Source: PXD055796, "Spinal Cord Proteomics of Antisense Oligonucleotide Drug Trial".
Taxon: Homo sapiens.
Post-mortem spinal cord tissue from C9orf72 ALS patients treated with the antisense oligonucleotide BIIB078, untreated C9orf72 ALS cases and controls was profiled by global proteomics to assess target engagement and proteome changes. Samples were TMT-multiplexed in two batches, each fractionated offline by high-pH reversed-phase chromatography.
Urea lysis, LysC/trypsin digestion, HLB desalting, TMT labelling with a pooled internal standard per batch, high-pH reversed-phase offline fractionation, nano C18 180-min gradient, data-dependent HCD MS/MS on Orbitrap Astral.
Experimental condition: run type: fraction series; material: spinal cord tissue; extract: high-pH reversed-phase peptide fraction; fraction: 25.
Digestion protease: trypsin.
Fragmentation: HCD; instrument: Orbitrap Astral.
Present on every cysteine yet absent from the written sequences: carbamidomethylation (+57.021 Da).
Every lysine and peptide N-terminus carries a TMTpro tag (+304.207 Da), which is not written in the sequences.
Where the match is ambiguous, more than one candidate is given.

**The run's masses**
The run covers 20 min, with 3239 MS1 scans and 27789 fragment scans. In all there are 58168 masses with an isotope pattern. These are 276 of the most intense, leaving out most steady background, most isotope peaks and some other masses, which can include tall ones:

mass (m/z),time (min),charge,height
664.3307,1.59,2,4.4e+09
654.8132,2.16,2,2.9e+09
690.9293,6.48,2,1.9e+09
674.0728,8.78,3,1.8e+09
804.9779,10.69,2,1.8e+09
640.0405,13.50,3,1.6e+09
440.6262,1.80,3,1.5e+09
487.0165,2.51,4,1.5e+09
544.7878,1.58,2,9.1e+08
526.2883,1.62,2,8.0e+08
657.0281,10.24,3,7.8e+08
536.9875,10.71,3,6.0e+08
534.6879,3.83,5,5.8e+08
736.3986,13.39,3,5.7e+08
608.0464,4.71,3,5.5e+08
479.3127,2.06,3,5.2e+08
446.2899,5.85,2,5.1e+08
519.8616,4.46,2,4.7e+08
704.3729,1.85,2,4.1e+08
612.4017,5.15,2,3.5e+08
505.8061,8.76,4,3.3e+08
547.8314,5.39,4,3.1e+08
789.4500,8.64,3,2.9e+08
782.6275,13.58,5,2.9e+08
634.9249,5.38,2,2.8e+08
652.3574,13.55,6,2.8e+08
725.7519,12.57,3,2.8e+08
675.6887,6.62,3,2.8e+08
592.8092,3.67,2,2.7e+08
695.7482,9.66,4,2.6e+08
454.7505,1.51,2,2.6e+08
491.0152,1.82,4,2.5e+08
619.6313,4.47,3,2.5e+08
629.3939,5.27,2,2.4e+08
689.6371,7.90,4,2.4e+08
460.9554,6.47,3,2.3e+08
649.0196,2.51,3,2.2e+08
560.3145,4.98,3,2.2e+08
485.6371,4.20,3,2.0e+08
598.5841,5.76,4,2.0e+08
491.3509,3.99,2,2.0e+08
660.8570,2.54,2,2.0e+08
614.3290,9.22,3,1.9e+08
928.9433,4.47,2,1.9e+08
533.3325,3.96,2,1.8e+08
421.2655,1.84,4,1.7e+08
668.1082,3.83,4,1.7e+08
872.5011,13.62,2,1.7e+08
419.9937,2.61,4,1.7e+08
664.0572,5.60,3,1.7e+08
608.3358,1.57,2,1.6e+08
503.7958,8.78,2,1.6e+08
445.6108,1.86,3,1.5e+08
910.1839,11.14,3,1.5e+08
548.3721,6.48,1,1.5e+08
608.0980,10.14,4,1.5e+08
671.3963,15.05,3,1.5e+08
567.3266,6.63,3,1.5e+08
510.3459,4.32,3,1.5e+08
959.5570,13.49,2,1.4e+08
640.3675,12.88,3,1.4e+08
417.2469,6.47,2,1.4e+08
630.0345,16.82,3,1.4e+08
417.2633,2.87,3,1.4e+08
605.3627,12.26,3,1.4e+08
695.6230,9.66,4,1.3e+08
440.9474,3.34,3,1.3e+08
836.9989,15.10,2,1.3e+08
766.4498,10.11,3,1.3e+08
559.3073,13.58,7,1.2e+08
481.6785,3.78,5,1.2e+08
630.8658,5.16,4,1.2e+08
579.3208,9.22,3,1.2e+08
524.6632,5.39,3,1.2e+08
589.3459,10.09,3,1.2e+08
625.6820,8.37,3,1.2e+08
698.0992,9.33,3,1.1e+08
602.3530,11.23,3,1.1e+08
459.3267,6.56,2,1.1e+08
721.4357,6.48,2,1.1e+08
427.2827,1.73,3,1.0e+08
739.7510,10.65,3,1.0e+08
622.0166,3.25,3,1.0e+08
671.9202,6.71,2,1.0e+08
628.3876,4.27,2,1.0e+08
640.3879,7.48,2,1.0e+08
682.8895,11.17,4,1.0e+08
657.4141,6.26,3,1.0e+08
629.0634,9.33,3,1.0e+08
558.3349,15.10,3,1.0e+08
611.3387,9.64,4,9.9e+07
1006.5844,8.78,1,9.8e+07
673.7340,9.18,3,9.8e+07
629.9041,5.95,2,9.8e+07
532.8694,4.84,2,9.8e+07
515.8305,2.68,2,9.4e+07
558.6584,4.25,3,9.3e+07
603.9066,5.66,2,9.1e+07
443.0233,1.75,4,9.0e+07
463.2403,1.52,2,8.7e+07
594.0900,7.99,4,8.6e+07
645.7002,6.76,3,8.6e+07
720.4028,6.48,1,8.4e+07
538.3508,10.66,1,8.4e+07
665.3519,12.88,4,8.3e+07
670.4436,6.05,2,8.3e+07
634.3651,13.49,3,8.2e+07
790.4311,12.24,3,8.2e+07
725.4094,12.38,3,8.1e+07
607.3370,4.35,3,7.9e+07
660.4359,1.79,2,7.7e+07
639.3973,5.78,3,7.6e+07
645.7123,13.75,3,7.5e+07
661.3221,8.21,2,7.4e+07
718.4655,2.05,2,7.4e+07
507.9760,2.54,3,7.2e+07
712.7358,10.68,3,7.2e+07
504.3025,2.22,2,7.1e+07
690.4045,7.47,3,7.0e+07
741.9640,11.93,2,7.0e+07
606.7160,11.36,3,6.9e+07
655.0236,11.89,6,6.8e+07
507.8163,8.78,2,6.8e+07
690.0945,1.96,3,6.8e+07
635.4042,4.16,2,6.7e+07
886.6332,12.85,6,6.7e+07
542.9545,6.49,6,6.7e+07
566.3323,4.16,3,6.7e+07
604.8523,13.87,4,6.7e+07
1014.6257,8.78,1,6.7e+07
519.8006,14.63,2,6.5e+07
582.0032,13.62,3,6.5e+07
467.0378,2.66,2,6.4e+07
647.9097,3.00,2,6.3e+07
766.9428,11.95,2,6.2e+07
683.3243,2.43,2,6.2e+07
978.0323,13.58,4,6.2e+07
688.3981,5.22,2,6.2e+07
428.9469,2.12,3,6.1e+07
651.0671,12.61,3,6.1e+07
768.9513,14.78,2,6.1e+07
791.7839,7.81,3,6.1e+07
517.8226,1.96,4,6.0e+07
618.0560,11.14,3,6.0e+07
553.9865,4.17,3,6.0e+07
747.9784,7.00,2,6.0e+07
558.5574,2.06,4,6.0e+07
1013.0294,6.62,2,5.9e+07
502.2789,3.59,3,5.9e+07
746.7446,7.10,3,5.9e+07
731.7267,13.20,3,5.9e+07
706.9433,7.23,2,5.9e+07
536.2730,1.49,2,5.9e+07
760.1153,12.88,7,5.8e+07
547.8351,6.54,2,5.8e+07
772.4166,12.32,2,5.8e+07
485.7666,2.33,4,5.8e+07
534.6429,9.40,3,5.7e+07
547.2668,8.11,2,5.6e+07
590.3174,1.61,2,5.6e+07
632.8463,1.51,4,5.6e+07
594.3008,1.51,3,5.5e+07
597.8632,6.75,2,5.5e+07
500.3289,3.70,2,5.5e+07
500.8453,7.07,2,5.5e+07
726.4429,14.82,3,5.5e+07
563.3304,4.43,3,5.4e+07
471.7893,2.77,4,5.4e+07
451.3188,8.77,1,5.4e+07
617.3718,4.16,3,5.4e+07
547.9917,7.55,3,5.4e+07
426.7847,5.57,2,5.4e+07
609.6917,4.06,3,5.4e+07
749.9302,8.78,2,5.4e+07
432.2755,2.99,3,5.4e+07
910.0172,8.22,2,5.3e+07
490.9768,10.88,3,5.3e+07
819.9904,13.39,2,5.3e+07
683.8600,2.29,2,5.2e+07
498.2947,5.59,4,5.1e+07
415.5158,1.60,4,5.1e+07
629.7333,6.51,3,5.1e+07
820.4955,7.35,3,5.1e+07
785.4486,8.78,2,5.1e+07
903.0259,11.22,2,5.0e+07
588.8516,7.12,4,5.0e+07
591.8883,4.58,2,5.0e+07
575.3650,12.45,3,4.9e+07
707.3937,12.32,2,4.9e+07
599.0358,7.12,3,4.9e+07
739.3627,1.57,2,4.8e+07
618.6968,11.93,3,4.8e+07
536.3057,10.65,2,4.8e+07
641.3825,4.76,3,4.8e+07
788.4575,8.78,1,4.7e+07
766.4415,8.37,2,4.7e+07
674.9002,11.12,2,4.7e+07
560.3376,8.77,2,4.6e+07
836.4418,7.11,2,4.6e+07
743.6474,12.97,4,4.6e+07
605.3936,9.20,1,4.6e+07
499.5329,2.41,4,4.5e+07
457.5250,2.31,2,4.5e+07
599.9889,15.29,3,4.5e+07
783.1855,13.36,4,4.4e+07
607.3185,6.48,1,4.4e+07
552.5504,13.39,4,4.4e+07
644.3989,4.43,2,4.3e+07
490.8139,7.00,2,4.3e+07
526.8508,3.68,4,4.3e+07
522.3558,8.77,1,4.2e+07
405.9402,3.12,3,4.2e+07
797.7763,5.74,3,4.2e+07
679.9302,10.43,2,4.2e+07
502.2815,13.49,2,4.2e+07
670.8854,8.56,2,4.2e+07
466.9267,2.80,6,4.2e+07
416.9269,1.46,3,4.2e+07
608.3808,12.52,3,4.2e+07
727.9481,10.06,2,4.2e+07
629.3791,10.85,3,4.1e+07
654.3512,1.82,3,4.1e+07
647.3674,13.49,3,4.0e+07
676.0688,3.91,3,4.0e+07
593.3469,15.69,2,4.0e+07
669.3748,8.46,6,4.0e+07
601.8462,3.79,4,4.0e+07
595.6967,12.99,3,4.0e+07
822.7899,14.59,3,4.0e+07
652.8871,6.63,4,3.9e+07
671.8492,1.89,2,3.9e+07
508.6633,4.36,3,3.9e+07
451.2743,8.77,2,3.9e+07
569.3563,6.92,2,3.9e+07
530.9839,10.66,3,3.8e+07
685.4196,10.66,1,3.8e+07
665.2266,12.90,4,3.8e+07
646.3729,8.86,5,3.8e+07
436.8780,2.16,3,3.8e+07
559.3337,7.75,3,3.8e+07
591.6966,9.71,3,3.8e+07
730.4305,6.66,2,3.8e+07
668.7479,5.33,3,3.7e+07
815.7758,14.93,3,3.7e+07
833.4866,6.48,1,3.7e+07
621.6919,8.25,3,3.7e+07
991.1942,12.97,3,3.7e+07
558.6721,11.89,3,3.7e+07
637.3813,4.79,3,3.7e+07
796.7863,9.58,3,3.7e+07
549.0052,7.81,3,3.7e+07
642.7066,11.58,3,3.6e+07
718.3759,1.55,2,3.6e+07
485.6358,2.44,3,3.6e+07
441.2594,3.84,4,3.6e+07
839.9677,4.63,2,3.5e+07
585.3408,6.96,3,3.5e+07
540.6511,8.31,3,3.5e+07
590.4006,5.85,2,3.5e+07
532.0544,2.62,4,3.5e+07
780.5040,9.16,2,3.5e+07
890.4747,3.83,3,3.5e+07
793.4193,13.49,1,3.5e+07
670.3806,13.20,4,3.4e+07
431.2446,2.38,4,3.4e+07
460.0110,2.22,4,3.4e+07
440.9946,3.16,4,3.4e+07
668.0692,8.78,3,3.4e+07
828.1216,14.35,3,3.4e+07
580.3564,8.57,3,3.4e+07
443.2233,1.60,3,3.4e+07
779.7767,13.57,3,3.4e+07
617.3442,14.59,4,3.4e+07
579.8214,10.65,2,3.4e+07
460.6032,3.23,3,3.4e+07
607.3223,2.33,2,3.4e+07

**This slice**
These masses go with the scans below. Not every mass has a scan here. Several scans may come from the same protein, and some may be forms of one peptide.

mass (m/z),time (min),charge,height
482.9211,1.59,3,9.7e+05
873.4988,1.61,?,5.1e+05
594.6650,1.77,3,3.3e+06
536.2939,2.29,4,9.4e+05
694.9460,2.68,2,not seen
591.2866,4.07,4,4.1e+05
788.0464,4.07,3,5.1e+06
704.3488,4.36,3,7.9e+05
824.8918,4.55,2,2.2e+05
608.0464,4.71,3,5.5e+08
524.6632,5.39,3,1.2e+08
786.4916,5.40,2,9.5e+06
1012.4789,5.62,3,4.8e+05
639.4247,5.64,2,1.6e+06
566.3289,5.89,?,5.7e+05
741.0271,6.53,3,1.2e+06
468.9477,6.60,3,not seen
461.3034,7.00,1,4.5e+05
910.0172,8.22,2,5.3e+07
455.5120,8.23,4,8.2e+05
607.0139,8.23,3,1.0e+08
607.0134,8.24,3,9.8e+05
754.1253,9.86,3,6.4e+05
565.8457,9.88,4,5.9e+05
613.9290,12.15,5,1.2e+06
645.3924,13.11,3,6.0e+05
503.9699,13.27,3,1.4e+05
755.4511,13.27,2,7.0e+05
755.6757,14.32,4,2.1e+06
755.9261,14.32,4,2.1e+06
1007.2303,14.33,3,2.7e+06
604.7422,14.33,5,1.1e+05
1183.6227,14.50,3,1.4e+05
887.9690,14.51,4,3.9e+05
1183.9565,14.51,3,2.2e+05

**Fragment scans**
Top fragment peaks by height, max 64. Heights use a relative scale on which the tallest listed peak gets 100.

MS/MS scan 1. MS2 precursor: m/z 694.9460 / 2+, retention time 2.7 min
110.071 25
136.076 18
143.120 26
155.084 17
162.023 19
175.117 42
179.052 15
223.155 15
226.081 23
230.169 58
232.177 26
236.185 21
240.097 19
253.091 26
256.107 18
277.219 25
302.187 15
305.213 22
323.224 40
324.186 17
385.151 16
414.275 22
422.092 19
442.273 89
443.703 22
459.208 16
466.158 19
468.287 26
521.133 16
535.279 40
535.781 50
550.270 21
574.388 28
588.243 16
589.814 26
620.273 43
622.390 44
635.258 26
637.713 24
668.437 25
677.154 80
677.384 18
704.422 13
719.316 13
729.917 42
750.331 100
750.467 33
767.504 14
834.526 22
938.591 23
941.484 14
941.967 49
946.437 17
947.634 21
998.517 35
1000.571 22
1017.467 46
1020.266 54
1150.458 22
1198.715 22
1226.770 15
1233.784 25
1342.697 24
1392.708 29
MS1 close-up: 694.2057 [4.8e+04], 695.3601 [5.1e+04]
Ion assignments: 622.39 [y3]; 834.53 [y5]; 947.63 [y6]; 442.27 [b1]; 668.44 [b3]; 767.50 [b4]; 938.59 [b6]; 704.42 [y4-17]; 414.28 [a1]; 110.07 [immonium H]; 305.21 [intact tag]
Proposed sequence: HILVGNK (good)
Source protein: Oxysterol-binding protein-related protein 1 (OSBPL1A, Q9BXW6)

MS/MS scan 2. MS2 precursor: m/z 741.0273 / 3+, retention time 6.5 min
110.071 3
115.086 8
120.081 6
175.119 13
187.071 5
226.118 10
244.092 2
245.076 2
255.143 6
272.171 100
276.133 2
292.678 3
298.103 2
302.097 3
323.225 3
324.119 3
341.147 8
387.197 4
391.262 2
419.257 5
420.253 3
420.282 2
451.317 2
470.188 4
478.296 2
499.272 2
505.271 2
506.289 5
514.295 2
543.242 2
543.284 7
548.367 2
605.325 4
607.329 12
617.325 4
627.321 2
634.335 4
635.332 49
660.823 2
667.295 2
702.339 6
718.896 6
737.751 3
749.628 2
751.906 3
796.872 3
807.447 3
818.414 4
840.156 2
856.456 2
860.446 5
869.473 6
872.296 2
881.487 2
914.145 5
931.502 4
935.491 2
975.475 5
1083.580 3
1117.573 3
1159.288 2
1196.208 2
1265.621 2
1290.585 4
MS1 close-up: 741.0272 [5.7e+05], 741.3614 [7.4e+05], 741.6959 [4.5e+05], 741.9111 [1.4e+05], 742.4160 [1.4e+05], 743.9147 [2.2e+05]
Ion assignments: 175.12 [y1]; 272.17 [y2]; 387.20 [y3]; 543.28 [y5]; 818.41 [y7]; 931.50 [y8]; 1117.57 [y10]; 419.26 [b1]; 506.29 [b2]; 635.33 [b3]; 860.45 [b5]; 975.48 [b6]; 1290.59 [b9]; 255.14 [y2-17]; 617.33 [b3-18]; 391.26 [a1]; 478.30 [a2]; 607.33 [a3]; 187.07 [internal EG]; 226.12 [internal PQ]; 244.09 [internal QD]; 245.08 [internal DE]; 276.13 [internal FQ]; 302.10 [internal DEG]; 341.15 [internal PQD]; 470.19 [internal EPQD]; 120.08 [immonium F]
Proposed sequence: NSEPQDEGELFQGVDPR (firm)
Source protein: Neurosecretory protein VGF (VGF, O15240)

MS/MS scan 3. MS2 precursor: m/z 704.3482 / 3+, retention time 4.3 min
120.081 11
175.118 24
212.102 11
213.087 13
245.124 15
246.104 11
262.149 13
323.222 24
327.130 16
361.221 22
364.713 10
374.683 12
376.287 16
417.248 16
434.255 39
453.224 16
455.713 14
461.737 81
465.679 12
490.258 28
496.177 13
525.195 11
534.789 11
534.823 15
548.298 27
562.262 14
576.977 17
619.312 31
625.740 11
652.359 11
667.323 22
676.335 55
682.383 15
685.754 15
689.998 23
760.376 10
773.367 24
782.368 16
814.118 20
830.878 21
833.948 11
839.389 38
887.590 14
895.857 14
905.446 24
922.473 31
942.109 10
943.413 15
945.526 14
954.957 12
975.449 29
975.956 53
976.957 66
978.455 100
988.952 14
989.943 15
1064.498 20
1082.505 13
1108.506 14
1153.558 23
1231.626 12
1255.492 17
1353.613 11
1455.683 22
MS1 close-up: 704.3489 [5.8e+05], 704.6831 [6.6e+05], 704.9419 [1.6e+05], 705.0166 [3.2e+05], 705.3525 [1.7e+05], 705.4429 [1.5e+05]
Ion assignments: 175.12 [y1]; 262.15 [y2]; 361.22 [y3]; 490.26 [y4]; 922.47 [y7]; 461.74 [y7^2]; 676.34 [y11^2]; 782.37 [y13^2]; 839.39 [y14^2]; 434.26 [b1]; 548.30 [b2]; 760.38 [b4]; 245.12 [y2-17]; 905.45 [y7-17]; 453.22 [y7-17^2]; 667.32 [y11-18^2]; 773.37 [y13-18^2]; 830.88 [y14-17^2]; 327.13 [internal NPD]; 562.26 [internal FREE]; 120.08 [immonium F]
Proposed sequence: ENPDNLSDFREEVSR (firm)
Source protein: Calcium homeostasis modulator protein 2 (CALHM2, Q9HA72)

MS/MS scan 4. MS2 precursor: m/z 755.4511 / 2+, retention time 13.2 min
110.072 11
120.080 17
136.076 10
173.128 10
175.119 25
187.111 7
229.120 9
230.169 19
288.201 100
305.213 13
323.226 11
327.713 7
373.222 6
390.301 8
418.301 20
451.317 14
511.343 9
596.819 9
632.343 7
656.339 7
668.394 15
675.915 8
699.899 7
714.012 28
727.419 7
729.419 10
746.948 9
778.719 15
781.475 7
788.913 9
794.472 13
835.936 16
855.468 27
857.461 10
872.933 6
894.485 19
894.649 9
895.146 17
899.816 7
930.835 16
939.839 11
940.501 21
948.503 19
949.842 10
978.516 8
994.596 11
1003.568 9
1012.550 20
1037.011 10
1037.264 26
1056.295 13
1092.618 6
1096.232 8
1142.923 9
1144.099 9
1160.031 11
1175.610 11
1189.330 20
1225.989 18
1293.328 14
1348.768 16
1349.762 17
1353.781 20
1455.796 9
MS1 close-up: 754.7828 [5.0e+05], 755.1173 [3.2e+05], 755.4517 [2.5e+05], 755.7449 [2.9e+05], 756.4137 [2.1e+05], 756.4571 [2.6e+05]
Ion assignments: 175.12 [y1]; 288.20 [y2]; 729.42 [y6]; 1092.62 [y9]; 418.30 [b1]; 668.39 [b3]; 781.48 [b4]; 994.60 [b6]; 390.30 [a1]; 746.95 [p-17^2]; 136.08 [immonium Y]; 305.21 [intact tag]
Proposed sequence: LYSLVNLDLR (firm)
Source protein: Nischarin (NISCH, Q9Y2I1)

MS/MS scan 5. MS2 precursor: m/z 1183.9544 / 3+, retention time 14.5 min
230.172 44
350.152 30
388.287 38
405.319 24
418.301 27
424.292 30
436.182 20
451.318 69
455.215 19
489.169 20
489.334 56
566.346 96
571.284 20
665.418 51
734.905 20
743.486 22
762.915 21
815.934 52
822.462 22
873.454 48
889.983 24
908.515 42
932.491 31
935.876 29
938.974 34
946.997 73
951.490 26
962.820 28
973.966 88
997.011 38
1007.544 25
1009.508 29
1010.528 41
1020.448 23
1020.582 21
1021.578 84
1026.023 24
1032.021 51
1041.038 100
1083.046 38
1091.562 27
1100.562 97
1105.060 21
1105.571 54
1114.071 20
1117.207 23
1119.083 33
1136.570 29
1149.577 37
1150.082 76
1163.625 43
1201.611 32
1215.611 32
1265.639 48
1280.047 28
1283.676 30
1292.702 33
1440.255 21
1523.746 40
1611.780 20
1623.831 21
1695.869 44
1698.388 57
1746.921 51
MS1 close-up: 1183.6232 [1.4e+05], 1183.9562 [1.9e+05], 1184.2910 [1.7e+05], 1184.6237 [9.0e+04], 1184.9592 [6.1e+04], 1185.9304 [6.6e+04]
Ion assignments: 451.32 [y1]; 566.35 [y2]; 665.42 [y3]; 908.52 [y5]; 1021.58 [y6]; 418.30 [b1]; 489.33 [b2]; 815.93 [b12^2]; 997.01 [b15^2]; 1114.07 [b17^2]; 1149.58 [b18^2]; 951.49 [y14-17^2]; 1032.02 [b16-17^2]; 1105.06 [b17-18^2]; 1105.57 [b17-17^2]; 350.15 [internal FAM]; 1150.08 [b18^2 13C]
Proposed sequence: IAPRPPNSAQMYNFTSFAMVLNEVDK with an M+1 precursor (fair) / IAPRPPNSAQMYN(deam)FTSFAMVLNEVDK (speculative) / IAPRPPN(deam)SAQMYNFTSFAMVLNEVDK (speculative)
Source protein: Oxysterol-binding protein-related protein 1 (OSBPL1A, Q9BXW6)

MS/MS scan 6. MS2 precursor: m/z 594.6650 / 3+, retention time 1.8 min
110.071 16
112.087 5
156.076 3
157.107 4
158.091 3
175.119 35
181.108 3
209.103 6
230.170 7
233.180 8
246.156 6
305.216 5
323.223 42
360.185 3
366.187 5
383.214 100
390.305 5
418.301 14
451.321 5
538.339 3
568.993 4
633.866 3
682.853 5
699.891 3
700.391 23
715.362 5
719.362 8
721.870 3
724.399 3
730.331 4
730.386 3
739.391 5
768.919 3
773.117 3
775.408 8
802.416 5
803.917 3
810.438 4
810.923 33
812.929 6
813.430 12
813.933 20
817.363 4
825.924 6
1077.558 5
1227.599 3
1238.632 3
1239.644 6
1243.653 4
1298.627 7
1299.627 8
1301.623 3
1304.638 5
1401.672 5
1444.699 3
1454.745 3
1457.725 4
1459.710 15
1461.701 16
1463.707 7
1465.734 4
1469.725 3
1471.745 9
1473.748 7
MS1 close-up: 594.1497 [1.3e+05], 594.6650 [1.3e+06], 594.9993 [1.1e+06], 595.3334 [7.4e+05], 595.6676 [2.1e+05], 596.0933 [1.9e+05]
Ion assignments: -
Proposed sequence: unknown

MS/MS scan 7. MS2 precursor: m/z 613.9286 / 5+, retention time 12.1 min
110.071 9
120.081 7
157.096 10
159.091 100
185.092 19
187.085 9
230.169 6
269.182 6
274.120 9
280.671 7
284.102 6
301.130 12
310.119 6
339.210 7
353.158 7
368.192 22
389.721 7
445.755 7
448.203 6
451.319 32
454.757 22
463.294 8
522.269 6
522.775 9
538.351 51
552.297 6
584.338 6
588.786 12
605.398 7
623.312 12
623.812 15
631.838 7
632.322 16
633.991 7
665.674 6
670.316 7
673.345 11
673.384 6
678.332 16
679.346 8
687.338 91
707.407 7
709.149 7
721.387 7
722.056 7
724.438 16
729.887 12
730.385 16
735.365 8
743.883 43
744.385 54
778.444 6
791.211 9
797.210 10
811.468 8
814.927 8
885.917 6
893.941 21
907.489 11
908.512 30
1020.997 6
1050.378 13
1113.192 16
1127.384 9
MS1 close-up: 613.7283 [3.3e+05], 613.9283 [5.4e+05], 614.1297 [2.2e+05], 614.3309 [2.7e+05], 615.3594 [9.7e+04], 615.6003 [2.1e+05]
Ion assignments: 451.32 [y1]; 538.35 [y2]; 724.44 [y3]; 811.47 [y4]; 908.51 [y5]; 454.76 [y5^2]; 707.41 [b4]; 778.44 [b5]; 907.49 [b6]; 522.78 [b7^2]; 623.31 [b9^2]; 687.34 [b10^2]; 743.88 [b11^2]; 893.94 [b13^2]; 445.76 [y5-18^2]; 678.33 [b10-18^2]; 735.37 [b11-17^2]; 1021.00 [b16-17^2]; 157.10 [internal PS-28]; 185.09 [internal PS]; 274.12 [internal SW]; 301.13 [internal WN]; 110.07 [immonium H]; 120.08 [immonium F]; 159.09 [immonium W]; 623.81 [b9^2 13C]; 744.39 [b11^2 13C]
Proposed sequence: TGPFAEHSNQLWNISAVPSWSK with an M+1 precursor (firm)
Source protein: Serine/threonine-protein phosphatase 2A activator (PTPA, Q15257)

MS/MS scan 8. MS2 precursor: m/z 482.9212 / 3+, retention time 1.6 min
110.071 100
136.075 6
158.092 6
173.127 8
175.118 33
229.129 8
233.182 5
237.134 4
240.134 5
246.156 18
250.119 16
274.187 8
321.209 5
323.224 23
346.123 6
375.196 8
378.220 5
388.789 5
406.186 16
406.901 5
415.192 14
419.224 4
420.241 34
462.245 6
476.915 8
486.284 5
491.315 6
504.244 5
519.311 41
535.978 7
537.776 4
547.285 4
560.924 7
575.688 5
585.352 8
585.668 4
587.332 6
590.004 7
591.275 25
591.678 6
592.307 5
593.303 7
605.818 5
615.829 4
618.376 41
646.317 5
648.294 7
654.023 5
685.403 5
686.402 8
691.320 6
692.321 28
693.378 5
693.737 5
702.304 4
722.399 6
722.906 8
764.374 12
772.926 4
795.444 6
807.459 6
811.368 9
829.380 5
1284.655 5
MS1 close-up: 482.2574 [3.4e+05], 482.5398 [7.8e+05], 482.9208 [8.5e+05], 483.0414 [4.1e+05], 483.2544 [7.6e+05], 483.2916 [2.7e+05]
Ion assignments: 175.12 [y1]; 246.16 [y2]; 375.20 [y3]; 504.24 [y4]; 591.28 [y5]; 692.32 [y6]; 829.38 [y7]; 415.19 [y7^2]; 420.24 [b1]; 519.31 [b2]; 618.38 [b3]; 378.22 [b4^2]; 158.09 [y1-17]; 229.13 [y2-17]; 811.37 [y7-18]; 406.19 [y7-18^2]; 592.31 [b8-18^2]; 491.32 [a2]; 476.92 [p-18^3]; 237.13 [internal VH]; 346.12 [internal SEE]; 110.07 [immonium H]
Proposed sequence: DVVHTSEEAR (firm)
Source protein: Exportin-T (XPOT, O43592)

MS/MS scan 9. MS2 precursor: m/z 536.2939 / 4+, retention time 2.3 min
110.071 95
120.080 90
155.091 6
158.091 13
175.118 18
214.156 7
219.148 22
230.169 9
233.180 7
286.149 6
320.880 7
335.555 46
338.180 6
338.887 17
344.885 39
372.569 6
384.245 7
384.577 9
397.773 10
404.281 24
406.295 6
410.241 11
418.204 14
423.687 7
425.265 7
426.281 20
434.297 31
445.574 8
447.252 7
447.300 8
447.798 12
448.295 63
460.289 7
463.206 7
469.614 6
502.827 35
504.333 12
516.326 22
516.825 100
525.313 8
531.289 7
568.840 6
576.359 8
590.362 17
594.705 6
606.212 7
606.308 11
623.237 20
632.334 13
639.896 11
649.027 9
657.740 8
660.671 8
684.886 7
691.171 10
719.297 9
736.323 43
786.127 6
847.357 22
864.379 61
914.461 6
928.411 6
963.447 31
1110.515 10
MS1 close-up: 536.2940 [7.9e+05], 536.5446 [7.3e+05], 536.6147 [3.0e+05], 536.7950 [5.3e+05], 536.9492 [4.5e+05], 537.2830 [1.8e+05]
Ion assignments: 175.12 [y1]; 463.21 [y3]; 623.24 [y4]; 736.32 [y5]; 864.38 [y6]; 963.45 [y7]; 1110.52 [y8]; 397.77 [b2^2]; 448.30 [b3^2]; 516.83 [b4^2]; 344.89 [b4^3]; 590.36 [b5^2]; 639.90 [b6^2]; 469.61 [b7^3]; 158.09 [y1-17]; 286.15 [y2-17]; 606.21 [y4-17]; 719.30 [y5-17]; 847.36 [y6-17]; 110.07 [immonium H]; 120.08 [immonium F]
Proposed sequence: KGTHFVQLCCQR (firm)
Source protein: Methylcrotonoyl-CoA carboxylase beta chain, mitochondrial (MCCC2, Q9HCC0)

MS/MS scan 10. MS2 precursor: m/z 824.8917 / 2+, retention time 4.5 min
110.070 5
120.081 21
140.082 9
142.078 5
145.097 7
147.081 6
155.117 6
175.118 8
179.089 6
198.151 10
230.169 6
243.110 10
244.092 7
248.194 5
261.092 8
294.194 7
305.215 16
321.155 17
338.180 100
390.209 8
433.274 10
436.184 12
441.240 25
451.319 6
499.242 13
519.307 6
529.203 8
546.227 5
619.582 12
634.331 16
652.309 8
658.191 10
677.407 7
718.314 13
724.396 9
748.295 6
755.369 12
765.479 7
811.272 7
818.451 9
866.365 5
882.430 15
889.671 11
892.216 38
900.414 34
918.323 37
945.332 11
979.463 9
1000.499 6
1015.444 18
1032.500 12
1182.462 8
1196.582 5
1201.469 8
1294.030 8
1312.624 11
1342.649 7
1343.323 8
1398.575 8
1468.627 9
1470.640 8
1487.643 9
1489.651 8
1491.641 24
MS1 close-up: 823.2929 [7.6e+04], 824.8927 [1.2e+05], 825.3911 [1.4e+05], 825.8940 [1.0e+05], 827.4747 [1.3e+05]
Ion assignments: 175.12 [y1]; 338.18 [y2]; 652.31 [y5]; 900.41 [y7]; 1015.44 [y8]; 519.31 [b2]; 634.33 [b3]; 1196.58 [b8]; 321.16 [y2-17]; 436.18 [y3-17]; 979.46 [b6-18]; 120.08 [immonium F]; 305.22 [intact tag]
Proposed sequence: VDDDFTAQDYR (firm)
Source protein: Cytokine receptor-like factor 3 (CRLF3, Q8IUI8)

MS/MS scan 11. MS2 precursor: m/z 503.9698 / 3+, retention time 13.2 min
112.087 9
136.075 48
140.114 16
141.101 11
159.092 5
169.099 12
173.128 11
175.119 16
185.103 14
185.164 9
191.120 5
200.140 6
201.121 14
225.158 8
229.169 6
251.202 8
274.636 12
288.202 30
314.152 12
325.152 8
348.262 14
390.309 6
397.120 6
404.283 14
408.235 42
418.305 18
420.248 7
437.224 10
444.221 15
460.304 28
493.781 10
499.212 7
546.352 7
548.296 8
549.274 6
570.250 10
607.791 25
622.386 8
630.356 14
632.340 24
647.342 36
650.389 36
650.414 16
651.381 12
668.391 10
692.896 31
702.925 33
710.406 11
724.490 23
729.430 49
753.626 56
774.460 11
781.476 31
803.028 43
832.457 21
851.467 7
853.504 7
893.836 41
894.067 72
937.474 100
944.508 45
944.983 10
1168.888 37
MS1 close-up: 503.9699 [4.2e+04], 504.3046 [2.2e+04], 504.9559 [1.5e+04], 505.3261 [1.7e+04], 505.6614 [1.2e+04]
The same neutral mass as scan 4, in a different charge state and at about the same time. The peaks in common include that scan's b1, b3, b4, y1, y2 and y6.
Ion assignments: 175.12 [y1]; 288.20 [y2]; 630.36 [y5]; 729.43 [y6]; 418.31 [b1]; 668.39 [b3]; 781.48 [b4]; 650.39 [b3-18]; 390.31 [a1]; 112.09 [immonium R-17]; 136.08 [immonium Y]
Proposed sequence: LYSLVNLDLR (firm)
Source protein: Nischarin (NISCH, Q9Y2I1)

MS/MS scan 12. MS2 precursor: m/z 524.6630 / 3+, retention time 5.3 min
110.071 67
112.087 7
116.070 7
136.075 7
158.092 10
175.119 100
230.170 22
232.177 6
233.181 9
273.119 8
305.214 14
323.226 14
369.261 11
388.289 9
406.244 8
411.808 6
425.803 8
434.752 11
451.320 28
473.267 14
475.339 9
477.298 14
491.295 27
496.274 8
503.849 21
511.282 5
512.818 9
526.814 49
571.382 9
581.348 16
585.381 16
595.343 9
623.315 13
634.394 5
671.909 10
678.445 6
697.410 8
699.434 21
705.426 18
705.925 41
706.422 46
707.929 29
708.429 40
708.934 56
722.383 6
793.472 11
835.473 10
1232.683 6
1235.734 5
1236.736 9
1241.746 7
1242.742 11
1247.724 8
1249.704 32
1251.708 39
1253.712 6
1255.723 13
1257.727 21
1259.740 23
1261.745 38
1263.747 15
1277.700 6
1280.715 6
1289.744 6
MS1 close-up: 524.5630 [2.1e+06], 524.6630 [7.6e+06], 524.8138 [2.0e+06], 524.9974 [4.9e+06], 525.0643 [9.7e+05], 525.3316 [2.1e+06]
Ion assignments: 175.12 [y1]; 623.32 [y5]; 722.38 [y6]; 835.47 [y7]; 369.26 [b1^2]; 425.80 [b2^2]; 475.34 [b3^2]; 503.85 [b4^2]; 585.38 [b5^2]; 699.43 [b7^2]; 158.09 [y1-17]; 273.12 [y2-17]; 112.09 [immonium R-17]; 136.08 [immonium Y]; 305.21 [intact tag]
Proposed sequence: KLVGYLDR (firm)
Source protein: Prosaposin (PSAP, P07602)

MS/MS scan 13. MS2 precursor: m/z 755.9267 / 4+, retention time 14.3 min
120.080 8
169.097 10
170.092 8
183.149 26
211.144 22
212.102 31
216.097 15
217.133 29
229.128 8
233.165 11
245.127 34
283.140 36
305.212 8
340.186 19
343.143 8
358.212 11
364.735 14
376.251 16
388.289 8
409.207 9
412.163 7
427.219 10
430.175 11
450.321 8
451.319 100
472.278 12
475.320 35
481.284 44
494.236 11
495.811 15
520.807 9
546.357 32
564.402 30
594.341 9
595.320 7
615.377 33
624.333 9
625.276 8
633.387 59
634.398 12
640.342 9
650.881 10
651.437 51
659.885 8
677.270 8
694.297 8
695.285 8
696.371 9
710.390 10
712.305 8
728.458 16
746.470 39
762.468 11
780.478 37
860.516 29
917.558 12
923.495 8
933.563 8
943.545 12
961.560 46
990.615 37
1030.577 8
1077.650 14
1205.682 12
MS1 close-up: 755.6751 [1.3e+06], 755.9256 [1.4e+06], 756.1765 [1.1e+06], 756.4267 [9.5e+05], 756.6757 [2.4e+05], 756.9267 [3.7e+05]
Ion assignments: 451.32 [y1]; 564.40 [y2]; 651.44 [y3]; 780.48 [y4]; 990.62 [y6]; 495.81 [y6^2]; 1077.65 [y7]; 710.39 [y10^2]; 376.25 [b1]; 475.32 [b2]; 546.36 [b3]; 633.39 [b4]; 746.47 [b5]; 860.52 [b6]; 961.56 [b7]; 1205.68 [b9]; 762.47 [y4-18]; 615.38 [b4-18]; 728.46 [b5-18]; 943.55 [b7-18]; 933.56 [a7]; 169.10 [internal PA]; 183.15 [internal IP-28]; 211.14 [internal IP]; 212.10 [internal NP]; 216.10 [internal NT]; 217.13 [internal PF-28]; 245.13 [internal PF]; 283.14 [internal PAN]; 340.19 [internal PLE]; 343.14 [internal PNM]; 358.21 [internal PFI]; 427.22 [internal SPLE]; 430.18 [internal PNMS]; 494.24 [internal PANPN]; 625.28 [internal PANPNM]; 640.34 [internal PFIPAN]; 120.08 [immonium F]; 305.21 [intact tag]
Proposed sequence: AVASLNTPFIPANPNMSPLESIK with an M+1 precursor (firm)
Source protein: Bifunctional epoxide hydrolase 2 (EPHX2, P34913)

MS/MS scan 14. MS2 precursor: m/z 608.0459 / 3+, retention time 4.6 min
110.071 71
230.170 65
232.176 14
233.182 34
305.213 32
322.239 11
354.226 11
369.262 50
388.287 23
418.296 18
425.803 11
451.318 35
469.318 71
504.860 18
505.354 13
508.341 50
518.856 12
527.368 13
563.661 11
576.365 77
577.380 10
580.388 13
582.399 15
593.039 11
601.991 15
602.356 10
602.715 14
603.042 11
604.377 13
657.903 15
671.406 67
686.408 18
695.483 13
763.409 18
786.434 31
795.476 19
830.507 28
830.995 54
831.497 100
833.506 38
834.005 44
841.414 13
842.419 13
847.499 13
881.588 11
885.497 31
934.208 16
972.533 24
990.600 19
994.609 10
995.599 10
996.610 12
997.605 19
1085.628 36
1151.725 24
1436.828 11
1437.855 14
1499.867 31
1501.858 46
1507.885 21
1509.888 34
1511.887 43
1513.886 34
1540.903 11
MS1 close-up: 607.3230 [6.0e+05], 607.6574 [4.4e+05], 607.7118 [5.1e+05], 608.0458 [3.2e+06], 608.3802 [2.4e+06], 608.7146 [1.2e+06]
Ion assignments: 451.32 [y1]; 508.34 [y2]; 671.41 [y3]; 885.50 [y5]; 972.53 [y6]; 369.26 [b1^2]; 425.80 [b2^2]; 469.32 [b3^2]; 1151.73 [b5]; 576.37 [b5^2]; 657.90 [b6^2]; 686.41 [b7^2]; 305.21 [intact tag]
Proposed sequence: KLSDVYGK (tentative) / KLSDYVGK (speculative)

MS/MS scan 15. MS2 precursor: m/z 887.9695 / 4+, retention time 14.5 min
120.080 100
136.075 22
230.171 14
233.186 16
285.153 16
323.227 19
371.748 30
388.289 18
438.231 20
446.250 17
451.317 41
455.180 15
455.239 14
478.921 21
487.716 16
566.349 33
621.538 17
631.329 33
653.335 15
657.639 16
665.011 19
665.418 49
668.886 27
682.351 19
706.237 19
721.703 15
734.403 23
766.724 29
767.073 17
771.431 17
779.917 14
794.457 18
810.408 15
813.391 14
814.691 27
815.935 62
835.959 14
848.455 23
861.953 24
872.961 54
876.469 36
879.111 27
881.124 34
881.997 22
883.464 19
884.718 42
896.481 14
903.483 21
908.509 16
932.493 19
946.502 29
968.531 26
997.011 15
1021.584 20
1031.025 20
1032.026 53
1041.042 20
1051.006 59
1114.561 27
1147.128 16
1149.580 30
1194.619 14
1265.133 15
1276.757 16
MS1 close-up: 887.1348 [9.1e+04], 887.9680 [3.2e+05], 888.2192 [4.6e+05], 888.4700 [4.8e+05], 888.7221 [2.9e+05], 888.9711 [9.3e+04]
Ion assignments: 451.32 [y1]; 566.35 [y2]; 665.42 [y3]; 794.46 [y4]; 908.51 [y5]; 1021.58 [y6]; 371.75 [b4^2]; 668.89 [b10^2]; 734.40 [b11^2]; 815.94 [b12^2]; 872.96 [b13^2]; 946.50 [b14^2]; 997.01 [b15^2]; 1149.58 [b18^2]; 1032.03 [b16-17^2]; 883.46 [p-18^4]; 120.08 [immonium F]; 136.08 [immonium Y]
Proposed sequence: IAPRPPNSAQMYNFTSFAMVLNEVDK (firm)
Source protein: Oxysterol-binding protein-related protein 1 (OSBPL1A, Q9BXW6)

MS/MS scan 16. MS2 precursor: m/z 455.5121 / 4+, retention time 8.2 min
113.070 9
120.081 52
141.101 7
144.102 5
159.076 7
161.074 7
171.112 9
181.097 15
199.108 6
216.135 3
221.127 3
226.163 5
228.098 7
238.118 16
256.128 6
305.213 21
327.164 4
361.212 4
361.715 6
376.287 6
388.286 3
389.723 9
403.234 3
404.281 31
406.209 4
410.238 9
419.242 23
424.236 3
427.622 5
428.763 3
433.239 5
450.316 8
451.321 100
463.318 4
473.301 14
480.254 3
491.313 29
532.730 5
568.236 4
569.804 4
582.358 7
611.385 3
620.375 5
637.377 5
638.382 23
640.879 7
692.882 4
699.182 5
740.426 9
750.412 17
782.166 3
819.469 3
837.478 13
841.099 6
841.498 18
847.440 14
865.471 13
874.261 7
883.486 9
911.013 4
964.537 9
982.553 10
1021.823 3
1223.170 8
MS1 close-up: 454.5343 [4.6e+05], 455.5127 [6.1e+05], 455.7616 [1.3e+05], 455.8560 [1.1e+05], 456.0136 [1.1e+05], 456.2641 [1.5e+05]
Ion assignments: 451.32 [y1]; 226.16 [y1^2]; 582.36 [y2]; 740.43 [y4]; 837.48 [y5]; 419.24 [y5^2]; 404.28 [b1]; 491.31 [b2]; 638.38 [b3]; 883.49 [b6]; 982.55 [b7]; 361.72 [y4-18^2]; 819.47 [y5-18]; 410.24 [y5-18^2]; 473.30 [b2-18]; 620.38 [b3-18]; 865.47 [b6-18]; 964.54 [b7-18]; 376.29 [a1]; 463.32 [a2]; 159.08 [internal TG]; 171.11 [internal PT-28]; 181.10 [internal PT-18]; 199.11 [internal PT]; 238.12 [internal PTG-18]; 256.13 [internal PTG]; 120.08 [immonium F]; 305.21 [intact tag]
Proposed sequence: VSFTGSVPTGMK (firm)
Source protein: 4-trimethylaminobutyraldehyde dehydrogenase (ALDH9A1, P49189)

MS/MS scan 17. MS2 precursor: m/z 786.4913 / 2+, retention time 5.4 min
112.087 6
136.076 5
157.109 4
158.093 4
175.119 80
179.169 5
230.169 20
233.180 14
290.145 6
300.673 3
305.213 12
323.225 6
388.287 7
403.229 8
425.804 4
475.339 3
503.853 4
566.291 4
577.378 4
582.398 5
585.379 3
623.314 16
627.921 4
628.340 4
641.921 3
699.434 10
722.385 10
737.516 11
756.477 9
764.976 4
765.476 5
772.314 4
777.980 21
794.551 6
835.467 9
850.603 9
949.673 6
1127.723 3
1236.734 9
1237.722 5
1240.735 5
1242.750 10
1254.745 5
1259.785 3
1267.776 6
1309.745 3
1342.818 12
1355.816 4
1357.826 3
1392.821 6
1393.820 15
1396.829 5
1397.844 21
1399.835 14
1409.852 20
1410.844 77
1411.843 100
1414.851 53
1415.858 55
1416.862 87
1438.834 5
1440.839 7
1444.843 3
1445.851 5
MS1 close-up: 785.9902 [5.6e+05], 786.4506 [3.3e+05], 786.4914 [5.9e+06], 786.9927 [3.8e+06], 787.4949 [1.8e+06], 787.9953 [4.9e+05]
The same neutral mass as scan 12, at another charge and at about the same time. Shared peaks include that scan's b4^2, b5^2, b7^2, y1, y5, y6 and y7.
Ion assignments: 175.12 [y1]; 290.15 [y2]; 403.23 [y3]; 566.29 [y4]; 623.31 [y5]; 722.39 [y6]; 835.47 [y7]; 737.52 [b1]; 850.60 [b2]; 949.67 [b3]; 503.85 [b4^2]; 585.38 [b5^2]; 641.92 [b6^2]; 699.43 [b7^2]; 157.11 [y1-18]; 158.09 [y1-17]; 777.98 [p-17^2]; 112.09 [immonium R-17]; 136.08 [immonium Y]; 305.21 [intact tag]
Proposed sequence: KLVGYLDR (firm)
Source protein: Prosaposin (PSAP, P07602)

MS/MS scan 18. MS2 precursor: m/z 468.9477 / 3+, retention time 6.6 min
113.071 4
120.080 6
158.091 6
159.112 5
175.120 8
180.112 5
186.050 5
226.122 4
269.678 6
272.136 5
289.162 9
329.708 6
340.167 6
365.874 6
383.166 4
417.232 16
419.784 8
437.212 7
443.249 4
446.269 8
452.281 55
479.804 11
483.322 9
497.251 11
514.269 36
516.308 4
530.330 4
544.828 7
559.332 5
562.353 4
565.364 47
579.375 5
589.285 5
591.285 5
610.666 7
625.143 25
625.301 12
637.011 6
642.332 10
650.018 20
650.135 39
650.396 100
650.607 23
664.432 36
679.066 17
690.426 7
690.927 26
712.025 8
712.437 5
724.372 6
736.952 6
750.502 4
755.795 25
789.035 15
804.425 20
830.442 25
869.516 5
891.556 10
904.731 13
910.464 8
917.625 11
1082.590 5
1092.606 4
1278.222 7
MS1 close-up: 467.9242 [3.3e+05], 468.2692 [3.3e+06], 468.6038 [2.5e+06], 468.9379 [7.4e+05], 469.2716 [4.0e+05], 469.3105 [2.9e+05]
Ion assignments: 175.12 [y1]; 289.16 [y2]; 514.27 [y4]; 642.33 [y5]; 452.28 [b1]; 565.36 [b2]; 664.43 [b3]; 891.56 [b5]; 158.09 [y1-17]; 272.14 [y2-17]; 497.25 [y4-17]; 625.30 [y5-17]; 724.37 [y6-17]; 120.08 [immonium F]
Proposed sequence: FLVVQPQNR (firm)
Source protein: Phosphorylase b kinase gamma catalytic chain, skeletal muscle/heart isoform (PHKG1, Q16816)

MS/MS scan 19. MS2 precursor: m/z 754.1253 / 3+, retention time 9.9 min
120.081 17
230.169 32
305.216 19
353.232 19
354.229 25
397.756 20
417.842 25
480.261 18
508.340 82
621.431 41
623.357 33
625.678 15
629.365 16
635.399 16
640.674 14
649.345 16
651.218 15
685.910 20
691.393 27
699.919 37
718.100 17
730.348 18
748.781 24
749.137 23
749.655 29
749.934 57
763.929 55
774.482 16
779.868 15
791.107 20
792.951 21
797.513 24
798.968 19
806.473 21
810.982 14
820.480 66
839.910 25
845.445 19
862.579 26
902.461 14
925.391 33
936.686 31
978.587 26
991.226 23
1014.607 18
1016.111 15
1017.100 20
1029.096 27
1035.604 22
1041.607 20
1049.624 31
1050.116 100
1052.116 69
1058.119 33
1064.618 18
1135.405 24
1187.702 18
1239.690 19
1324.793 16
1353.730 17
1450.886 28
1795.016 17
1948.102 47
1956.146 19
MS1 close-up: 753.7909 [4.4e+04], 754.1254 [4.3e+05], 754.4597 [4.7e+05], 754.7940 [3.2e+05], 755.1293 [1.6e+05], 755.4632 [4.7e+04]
Ion assignments: 508.34 [y2]; 621.43 [y3]; 862.58 [y6]; 649.35 [b3]; 480.26 [b6^2]; 699.92 [b10^2]; 763.93 [b12^2]; 820.48 [b13^2]; 845.45 [b5-17]; 691.39 [b10-17^2]; 353.23 [internal RPV]; 305.22 [intact tag]
Proposed sequence: SQEGRPVQVIGALIGK (good)
Source protein: COP9 signalosome complex subunit 6 (COPS6, Q7L5N1)

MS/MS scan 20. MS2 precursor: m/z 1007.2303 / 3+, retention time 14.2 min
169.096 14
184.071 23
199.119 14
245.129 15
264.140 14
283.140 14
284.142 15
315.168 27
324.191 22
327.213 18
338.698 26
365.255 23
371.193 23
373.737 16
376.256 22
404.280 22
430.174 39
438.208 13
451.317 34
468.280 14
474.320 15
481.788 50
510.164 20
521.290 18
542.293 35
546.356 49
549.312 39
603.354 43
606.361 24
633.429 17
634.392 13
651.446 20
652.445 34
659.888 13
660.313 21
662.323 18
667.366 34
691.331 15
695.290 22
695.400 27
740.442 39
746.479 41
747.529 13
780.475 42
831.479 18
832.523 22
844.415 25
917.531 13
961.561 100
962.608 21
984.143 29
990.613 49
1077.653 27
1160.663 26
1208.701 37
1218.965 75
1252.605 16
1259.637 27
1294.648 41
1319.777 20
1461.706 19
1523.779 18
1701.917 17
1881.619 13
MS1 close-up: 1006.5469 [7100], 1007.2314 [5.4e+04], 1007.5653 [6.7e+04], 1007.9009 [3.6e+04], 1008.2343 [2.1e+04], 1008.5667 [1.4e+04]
Ion assignments: 451.32 [y1]; 651.45 [y3]; 780.48 [y4]; 990.61 [y6]; 1077.65 [y7]; 1208.70 [y8]; 1701.92 [y13]; 376.26 [b1]; 546.36 [b3]; 746.48 [b5]; 961.56 [b7]; 633.43 [y3-18]; 283.14 [internal PAN]; 315.17 [internal SLN]; 430.17 [internal PNMS]
Proposed sequence: AVASLNTPFIPANPNMSPLESIK (firm)
Source protein: Bifunctional epoxide hydrolase 2 (EPHX2, P34913)

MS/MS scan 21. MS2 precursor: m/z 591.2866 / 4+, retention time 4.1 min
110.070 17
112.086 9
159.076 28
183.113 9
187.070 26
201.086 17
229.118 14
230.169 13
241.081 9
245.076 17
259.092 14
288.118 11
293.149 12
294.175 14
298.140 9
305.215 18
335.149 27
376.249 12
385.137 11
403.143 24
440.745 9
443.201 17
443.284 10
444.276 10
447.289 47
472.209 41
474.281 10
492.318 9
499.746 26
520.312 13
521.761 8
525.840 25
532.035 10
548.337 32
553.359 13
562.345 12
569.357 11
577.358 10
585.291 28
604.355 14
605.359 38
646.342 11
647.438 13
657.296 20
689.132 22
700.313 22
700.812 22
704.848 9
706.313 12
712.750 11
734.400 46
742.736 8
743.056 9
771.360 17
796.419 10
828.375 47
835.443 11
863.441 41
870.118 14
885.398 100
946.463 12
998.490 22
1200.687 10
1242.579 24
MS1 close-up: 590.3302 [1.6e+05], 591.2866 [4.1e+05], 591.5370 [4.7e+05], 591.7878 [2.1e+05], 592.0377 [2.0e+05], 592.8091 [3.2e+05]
Ion assignments: 335.15 [y2]; 472.21 [y3]; 585.29 [y4]; 293.15 [y4^2]; 700.31 [y5]; 771.36 [y6]; 828.38 [y7]; 885.40 [y8]; 443.20 [y8^2]; 998.49 [y9]; 499.75 [y9^2]; 657.30 [y12^2]; 700.81 [y13^2]; 376.25 [b1]; 447.29 [b2]; 548.34 [b3]; 605.36 [b4]; 734.40 [b5]; 863.44 [b6]; 577.36 [a4]; 835.44 [a6]; 159.08 [internal TG]; 187.07 [internal GE]; 201.09 [internal AE]; 229.12 [internal EV]; 241.08 [internal EE-18]; 245.08 [internal ED]; 259.09 [internal EE]; 288.12 [internal TGE]; 403.14 [internal SAED]; 110.07 [immonium H]; 112.09 [immonium R-17]; 305.22 [intact tag]
Proposed sequence: AATGEEVSAEDLGGADLHCR (firm)
Source protein: Methylcrotonoyl-CoA carboxylase beta chain, mitochondrial (MCCC2, Q9HCC0)

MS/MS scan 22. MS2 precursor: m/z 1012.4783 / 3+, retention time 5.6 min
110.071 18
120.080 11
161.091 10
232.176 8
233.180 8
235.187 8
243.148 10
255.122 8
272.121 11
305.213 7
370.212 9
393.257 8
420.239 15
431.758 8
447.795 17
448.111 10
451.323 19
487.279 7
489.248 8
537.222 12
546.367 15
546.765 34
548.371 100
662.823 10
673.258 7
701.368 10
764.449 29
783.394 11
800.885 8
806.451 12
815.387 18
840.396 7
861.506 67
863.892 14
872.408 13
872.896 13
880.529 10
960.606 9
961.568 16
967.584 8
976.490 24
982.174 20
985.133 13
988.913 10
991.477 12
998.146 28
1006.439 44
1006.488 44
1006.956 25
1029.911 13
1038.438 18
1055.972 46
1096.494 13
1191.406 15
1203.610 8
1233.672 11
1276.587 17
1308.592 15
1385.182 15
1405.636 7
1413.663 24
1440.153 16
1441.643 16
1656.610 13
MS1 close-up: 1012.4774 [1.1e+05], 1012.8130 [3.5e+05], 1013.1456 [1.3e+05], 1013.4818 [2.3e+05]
Ion assignments: 451.32 [y1]; 548.37 [y2]; 764.45 [y4]; 861.51 [y5]; 1308.59 [y20^2]; 420.24 [b1]; 489.25 [b6^2]; 546.77 [b7^2]; 872.41 [b12^2]; 1038.44 [b15^2]; 863.89 [b12-17^2]; 1029.91 [b15-17^2]; 1006.49 [p-18^3]; 448.11 [internal DCGD]; 120.08 [immonium F]; 305.21 [intact tag]
Proposed sequence: DSAQRDDM(ox)IFEDCGDVPSEPK (good)
Source protein: Sodium/potassium-transporting ATPase subunit beta-1 (ATP1B1, P05026)

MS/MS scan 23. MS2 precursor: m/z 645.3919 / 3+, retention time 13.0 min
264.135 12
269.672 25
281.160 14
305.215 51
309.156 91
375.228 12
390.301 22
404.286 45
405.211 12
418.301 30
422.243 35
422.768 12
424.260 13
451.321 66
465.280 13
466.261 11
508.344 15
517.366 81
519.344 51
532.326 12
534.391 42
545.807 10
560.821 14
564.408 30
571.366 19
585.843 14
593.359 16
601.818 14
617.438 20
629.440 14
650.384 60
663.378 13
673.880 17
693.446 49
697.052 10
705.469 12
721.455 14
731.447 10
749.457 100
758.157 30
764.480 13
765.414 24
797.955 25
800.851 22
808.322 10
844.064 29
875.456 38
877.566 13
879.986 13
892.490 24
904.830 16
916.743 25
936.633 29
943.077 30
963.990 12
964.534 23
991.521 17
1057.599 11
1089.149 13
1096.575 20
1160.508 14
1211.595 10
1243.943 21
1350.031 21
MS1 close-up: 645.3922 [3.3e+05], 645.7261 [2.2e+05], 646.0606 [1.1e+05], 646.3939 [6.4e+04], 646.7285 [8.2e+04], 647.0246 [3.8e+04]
Ion assignments: 451.32 [y1]; 564.41 [y2]; 693.45 [y3]; 764.48 [y4]; 877.57 [y5]; 593.36 [y8^2]; 418.30 [b1]; 519.34 [b2]; 650.38 [b3]; 749.46 [b4]; 1057.60 [b7]; 731.45 [b4-18]; 390.30 [a1]; 721.46 [a4]; 309.16 [internal PPN]; 305.22 [intact tag]
Proposed sequence: LTMVPPNIAELK (firm)
Source protein: Ras suppressor protein 1 (RSU1, Q15404)

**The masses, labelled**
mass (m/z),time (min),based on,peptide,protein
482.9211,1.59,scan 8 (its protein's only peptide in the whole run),DVVHTSEEAR,XPOT (rests on one peptide)
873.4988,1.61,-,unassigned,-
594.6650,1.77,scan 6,unassigned,-
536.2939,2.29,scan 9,KGTHFVQLCCQR,MCCC2
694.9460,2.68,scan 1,HILVGNK,OSBPL1A
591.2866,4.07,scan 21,AATGEEVSAEDLGGADLHCR,MCCC2
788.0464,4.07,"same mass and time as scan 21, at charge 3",AATGEEVSAEDLGGADLHCR,MCCC2
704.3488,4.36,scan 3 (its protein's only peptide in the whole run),ENPDNLSDFREEVSR,CALHM2 (rests on one peptide)
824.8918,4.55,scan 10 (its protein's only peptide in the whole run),VDDDFTAQDYR,CRLF3 (rests on one peptide)
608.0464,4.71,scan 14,KLSDVYGK (uncertain),-
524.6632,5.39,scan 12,KLVGYLDR,PSAP
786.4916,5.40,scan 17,KLVGYLDR,PSAP
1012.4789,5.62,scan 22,DSAQRDDM(ox)IFEDCGDVPSEPK,ATP1B1
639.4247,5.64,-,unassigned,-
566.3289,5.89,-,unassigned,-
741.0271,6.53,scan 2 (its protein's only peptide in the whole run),NSEPQDEGELFQGVDPR,VGF (rests on one peptide)
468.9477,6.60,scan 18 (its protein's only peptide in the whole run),FLVVQPQNR,PHKG1 (rests on one peptide)
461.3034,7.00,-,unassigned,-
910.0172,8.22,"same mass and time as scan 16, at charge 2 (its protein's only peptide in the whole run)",VSFTGSVPTGMK,ALDH9A1 (rests on one peptide)
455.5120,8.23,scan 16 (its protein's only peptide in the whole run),VSFTGSVPTGMK,ALDH9A1 (rests on one peptide)
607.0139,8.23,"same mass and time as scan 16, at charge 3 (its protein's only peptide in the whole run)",VSFTGSVPTGMK,ALDH9A1 (rests on one peptide)
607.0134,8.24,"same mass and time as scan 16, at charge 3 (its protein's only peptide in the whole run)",VSFTGSVPTGMK,ALDH9A1 (rests on one peptide)
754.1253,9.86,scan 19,SQEGRPVQVIGALIGK,COPS6
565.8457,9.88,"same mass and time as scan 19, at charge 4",SQEGRPVQVIGALIGK,COPS6
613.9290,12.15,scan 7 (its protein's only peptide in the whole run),TGPFAEHSNQLWNISAVPSWSK with an M+1 precursor,PTPA (rests on one peptide)
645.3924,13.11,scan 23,LTMVPPNIAELK,RSU1
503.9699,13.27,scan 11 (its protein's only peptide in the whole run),LYSLVNLDLR,NISCH (rests on one peptide)
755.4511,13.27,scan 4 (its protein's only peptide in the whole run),LYSLVNLDLR,NISCH (rests on one peptide)
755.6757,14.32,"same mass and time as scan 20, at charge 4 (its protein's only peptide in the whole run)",AVASLNTPFIPANPNMSPLESIK,EPHX2 (rests on one peptide)
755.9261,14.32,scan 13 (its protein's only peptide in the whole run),AVASLNTPFIPANPNMSPLESIK with an M+1 precursor,EPHX2 (rests on one peptide)
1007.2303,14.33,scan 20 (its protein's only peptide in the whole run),AVASLNTPFIPANPNMSPLESIK,EPHX2 (rests on one peptide)
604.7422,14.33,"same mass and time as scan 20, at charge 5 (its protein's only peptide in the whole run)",AVASLNTPFIPANPNMSPLESIK,EPHX2 (rests on one peptide)
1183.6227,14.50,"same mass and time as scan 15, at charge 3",IAPRPPNSAQMYNFTSFAMVLNEVDK,OSBPL1A
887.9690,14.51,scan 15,IAPRPPNSAQMYNFTSFAMVLNEVDK,OSBPL1A
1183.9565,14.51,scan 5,IAPRPPNSAQMYNFTSFAMVLNEVDK with an M+1 precursor (uncertain),OSBPL1A

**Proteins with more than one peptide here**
- Scans 1, 5 and 15: 2 peptides of Oxysterol-binding protein-related protein 1 (OSBPL1A, Q9BXW6). These scans cover residues 223-229 and 836-861 of its 950 residues.
- Scans 9 and 21: 2 peptides of Methylcrotonoyl-CoA carboxylase beta chain, mitochondrial (MCCC2, Q9HCC0). These scans cover residues 249-268 and 383-394 of its 563 residues.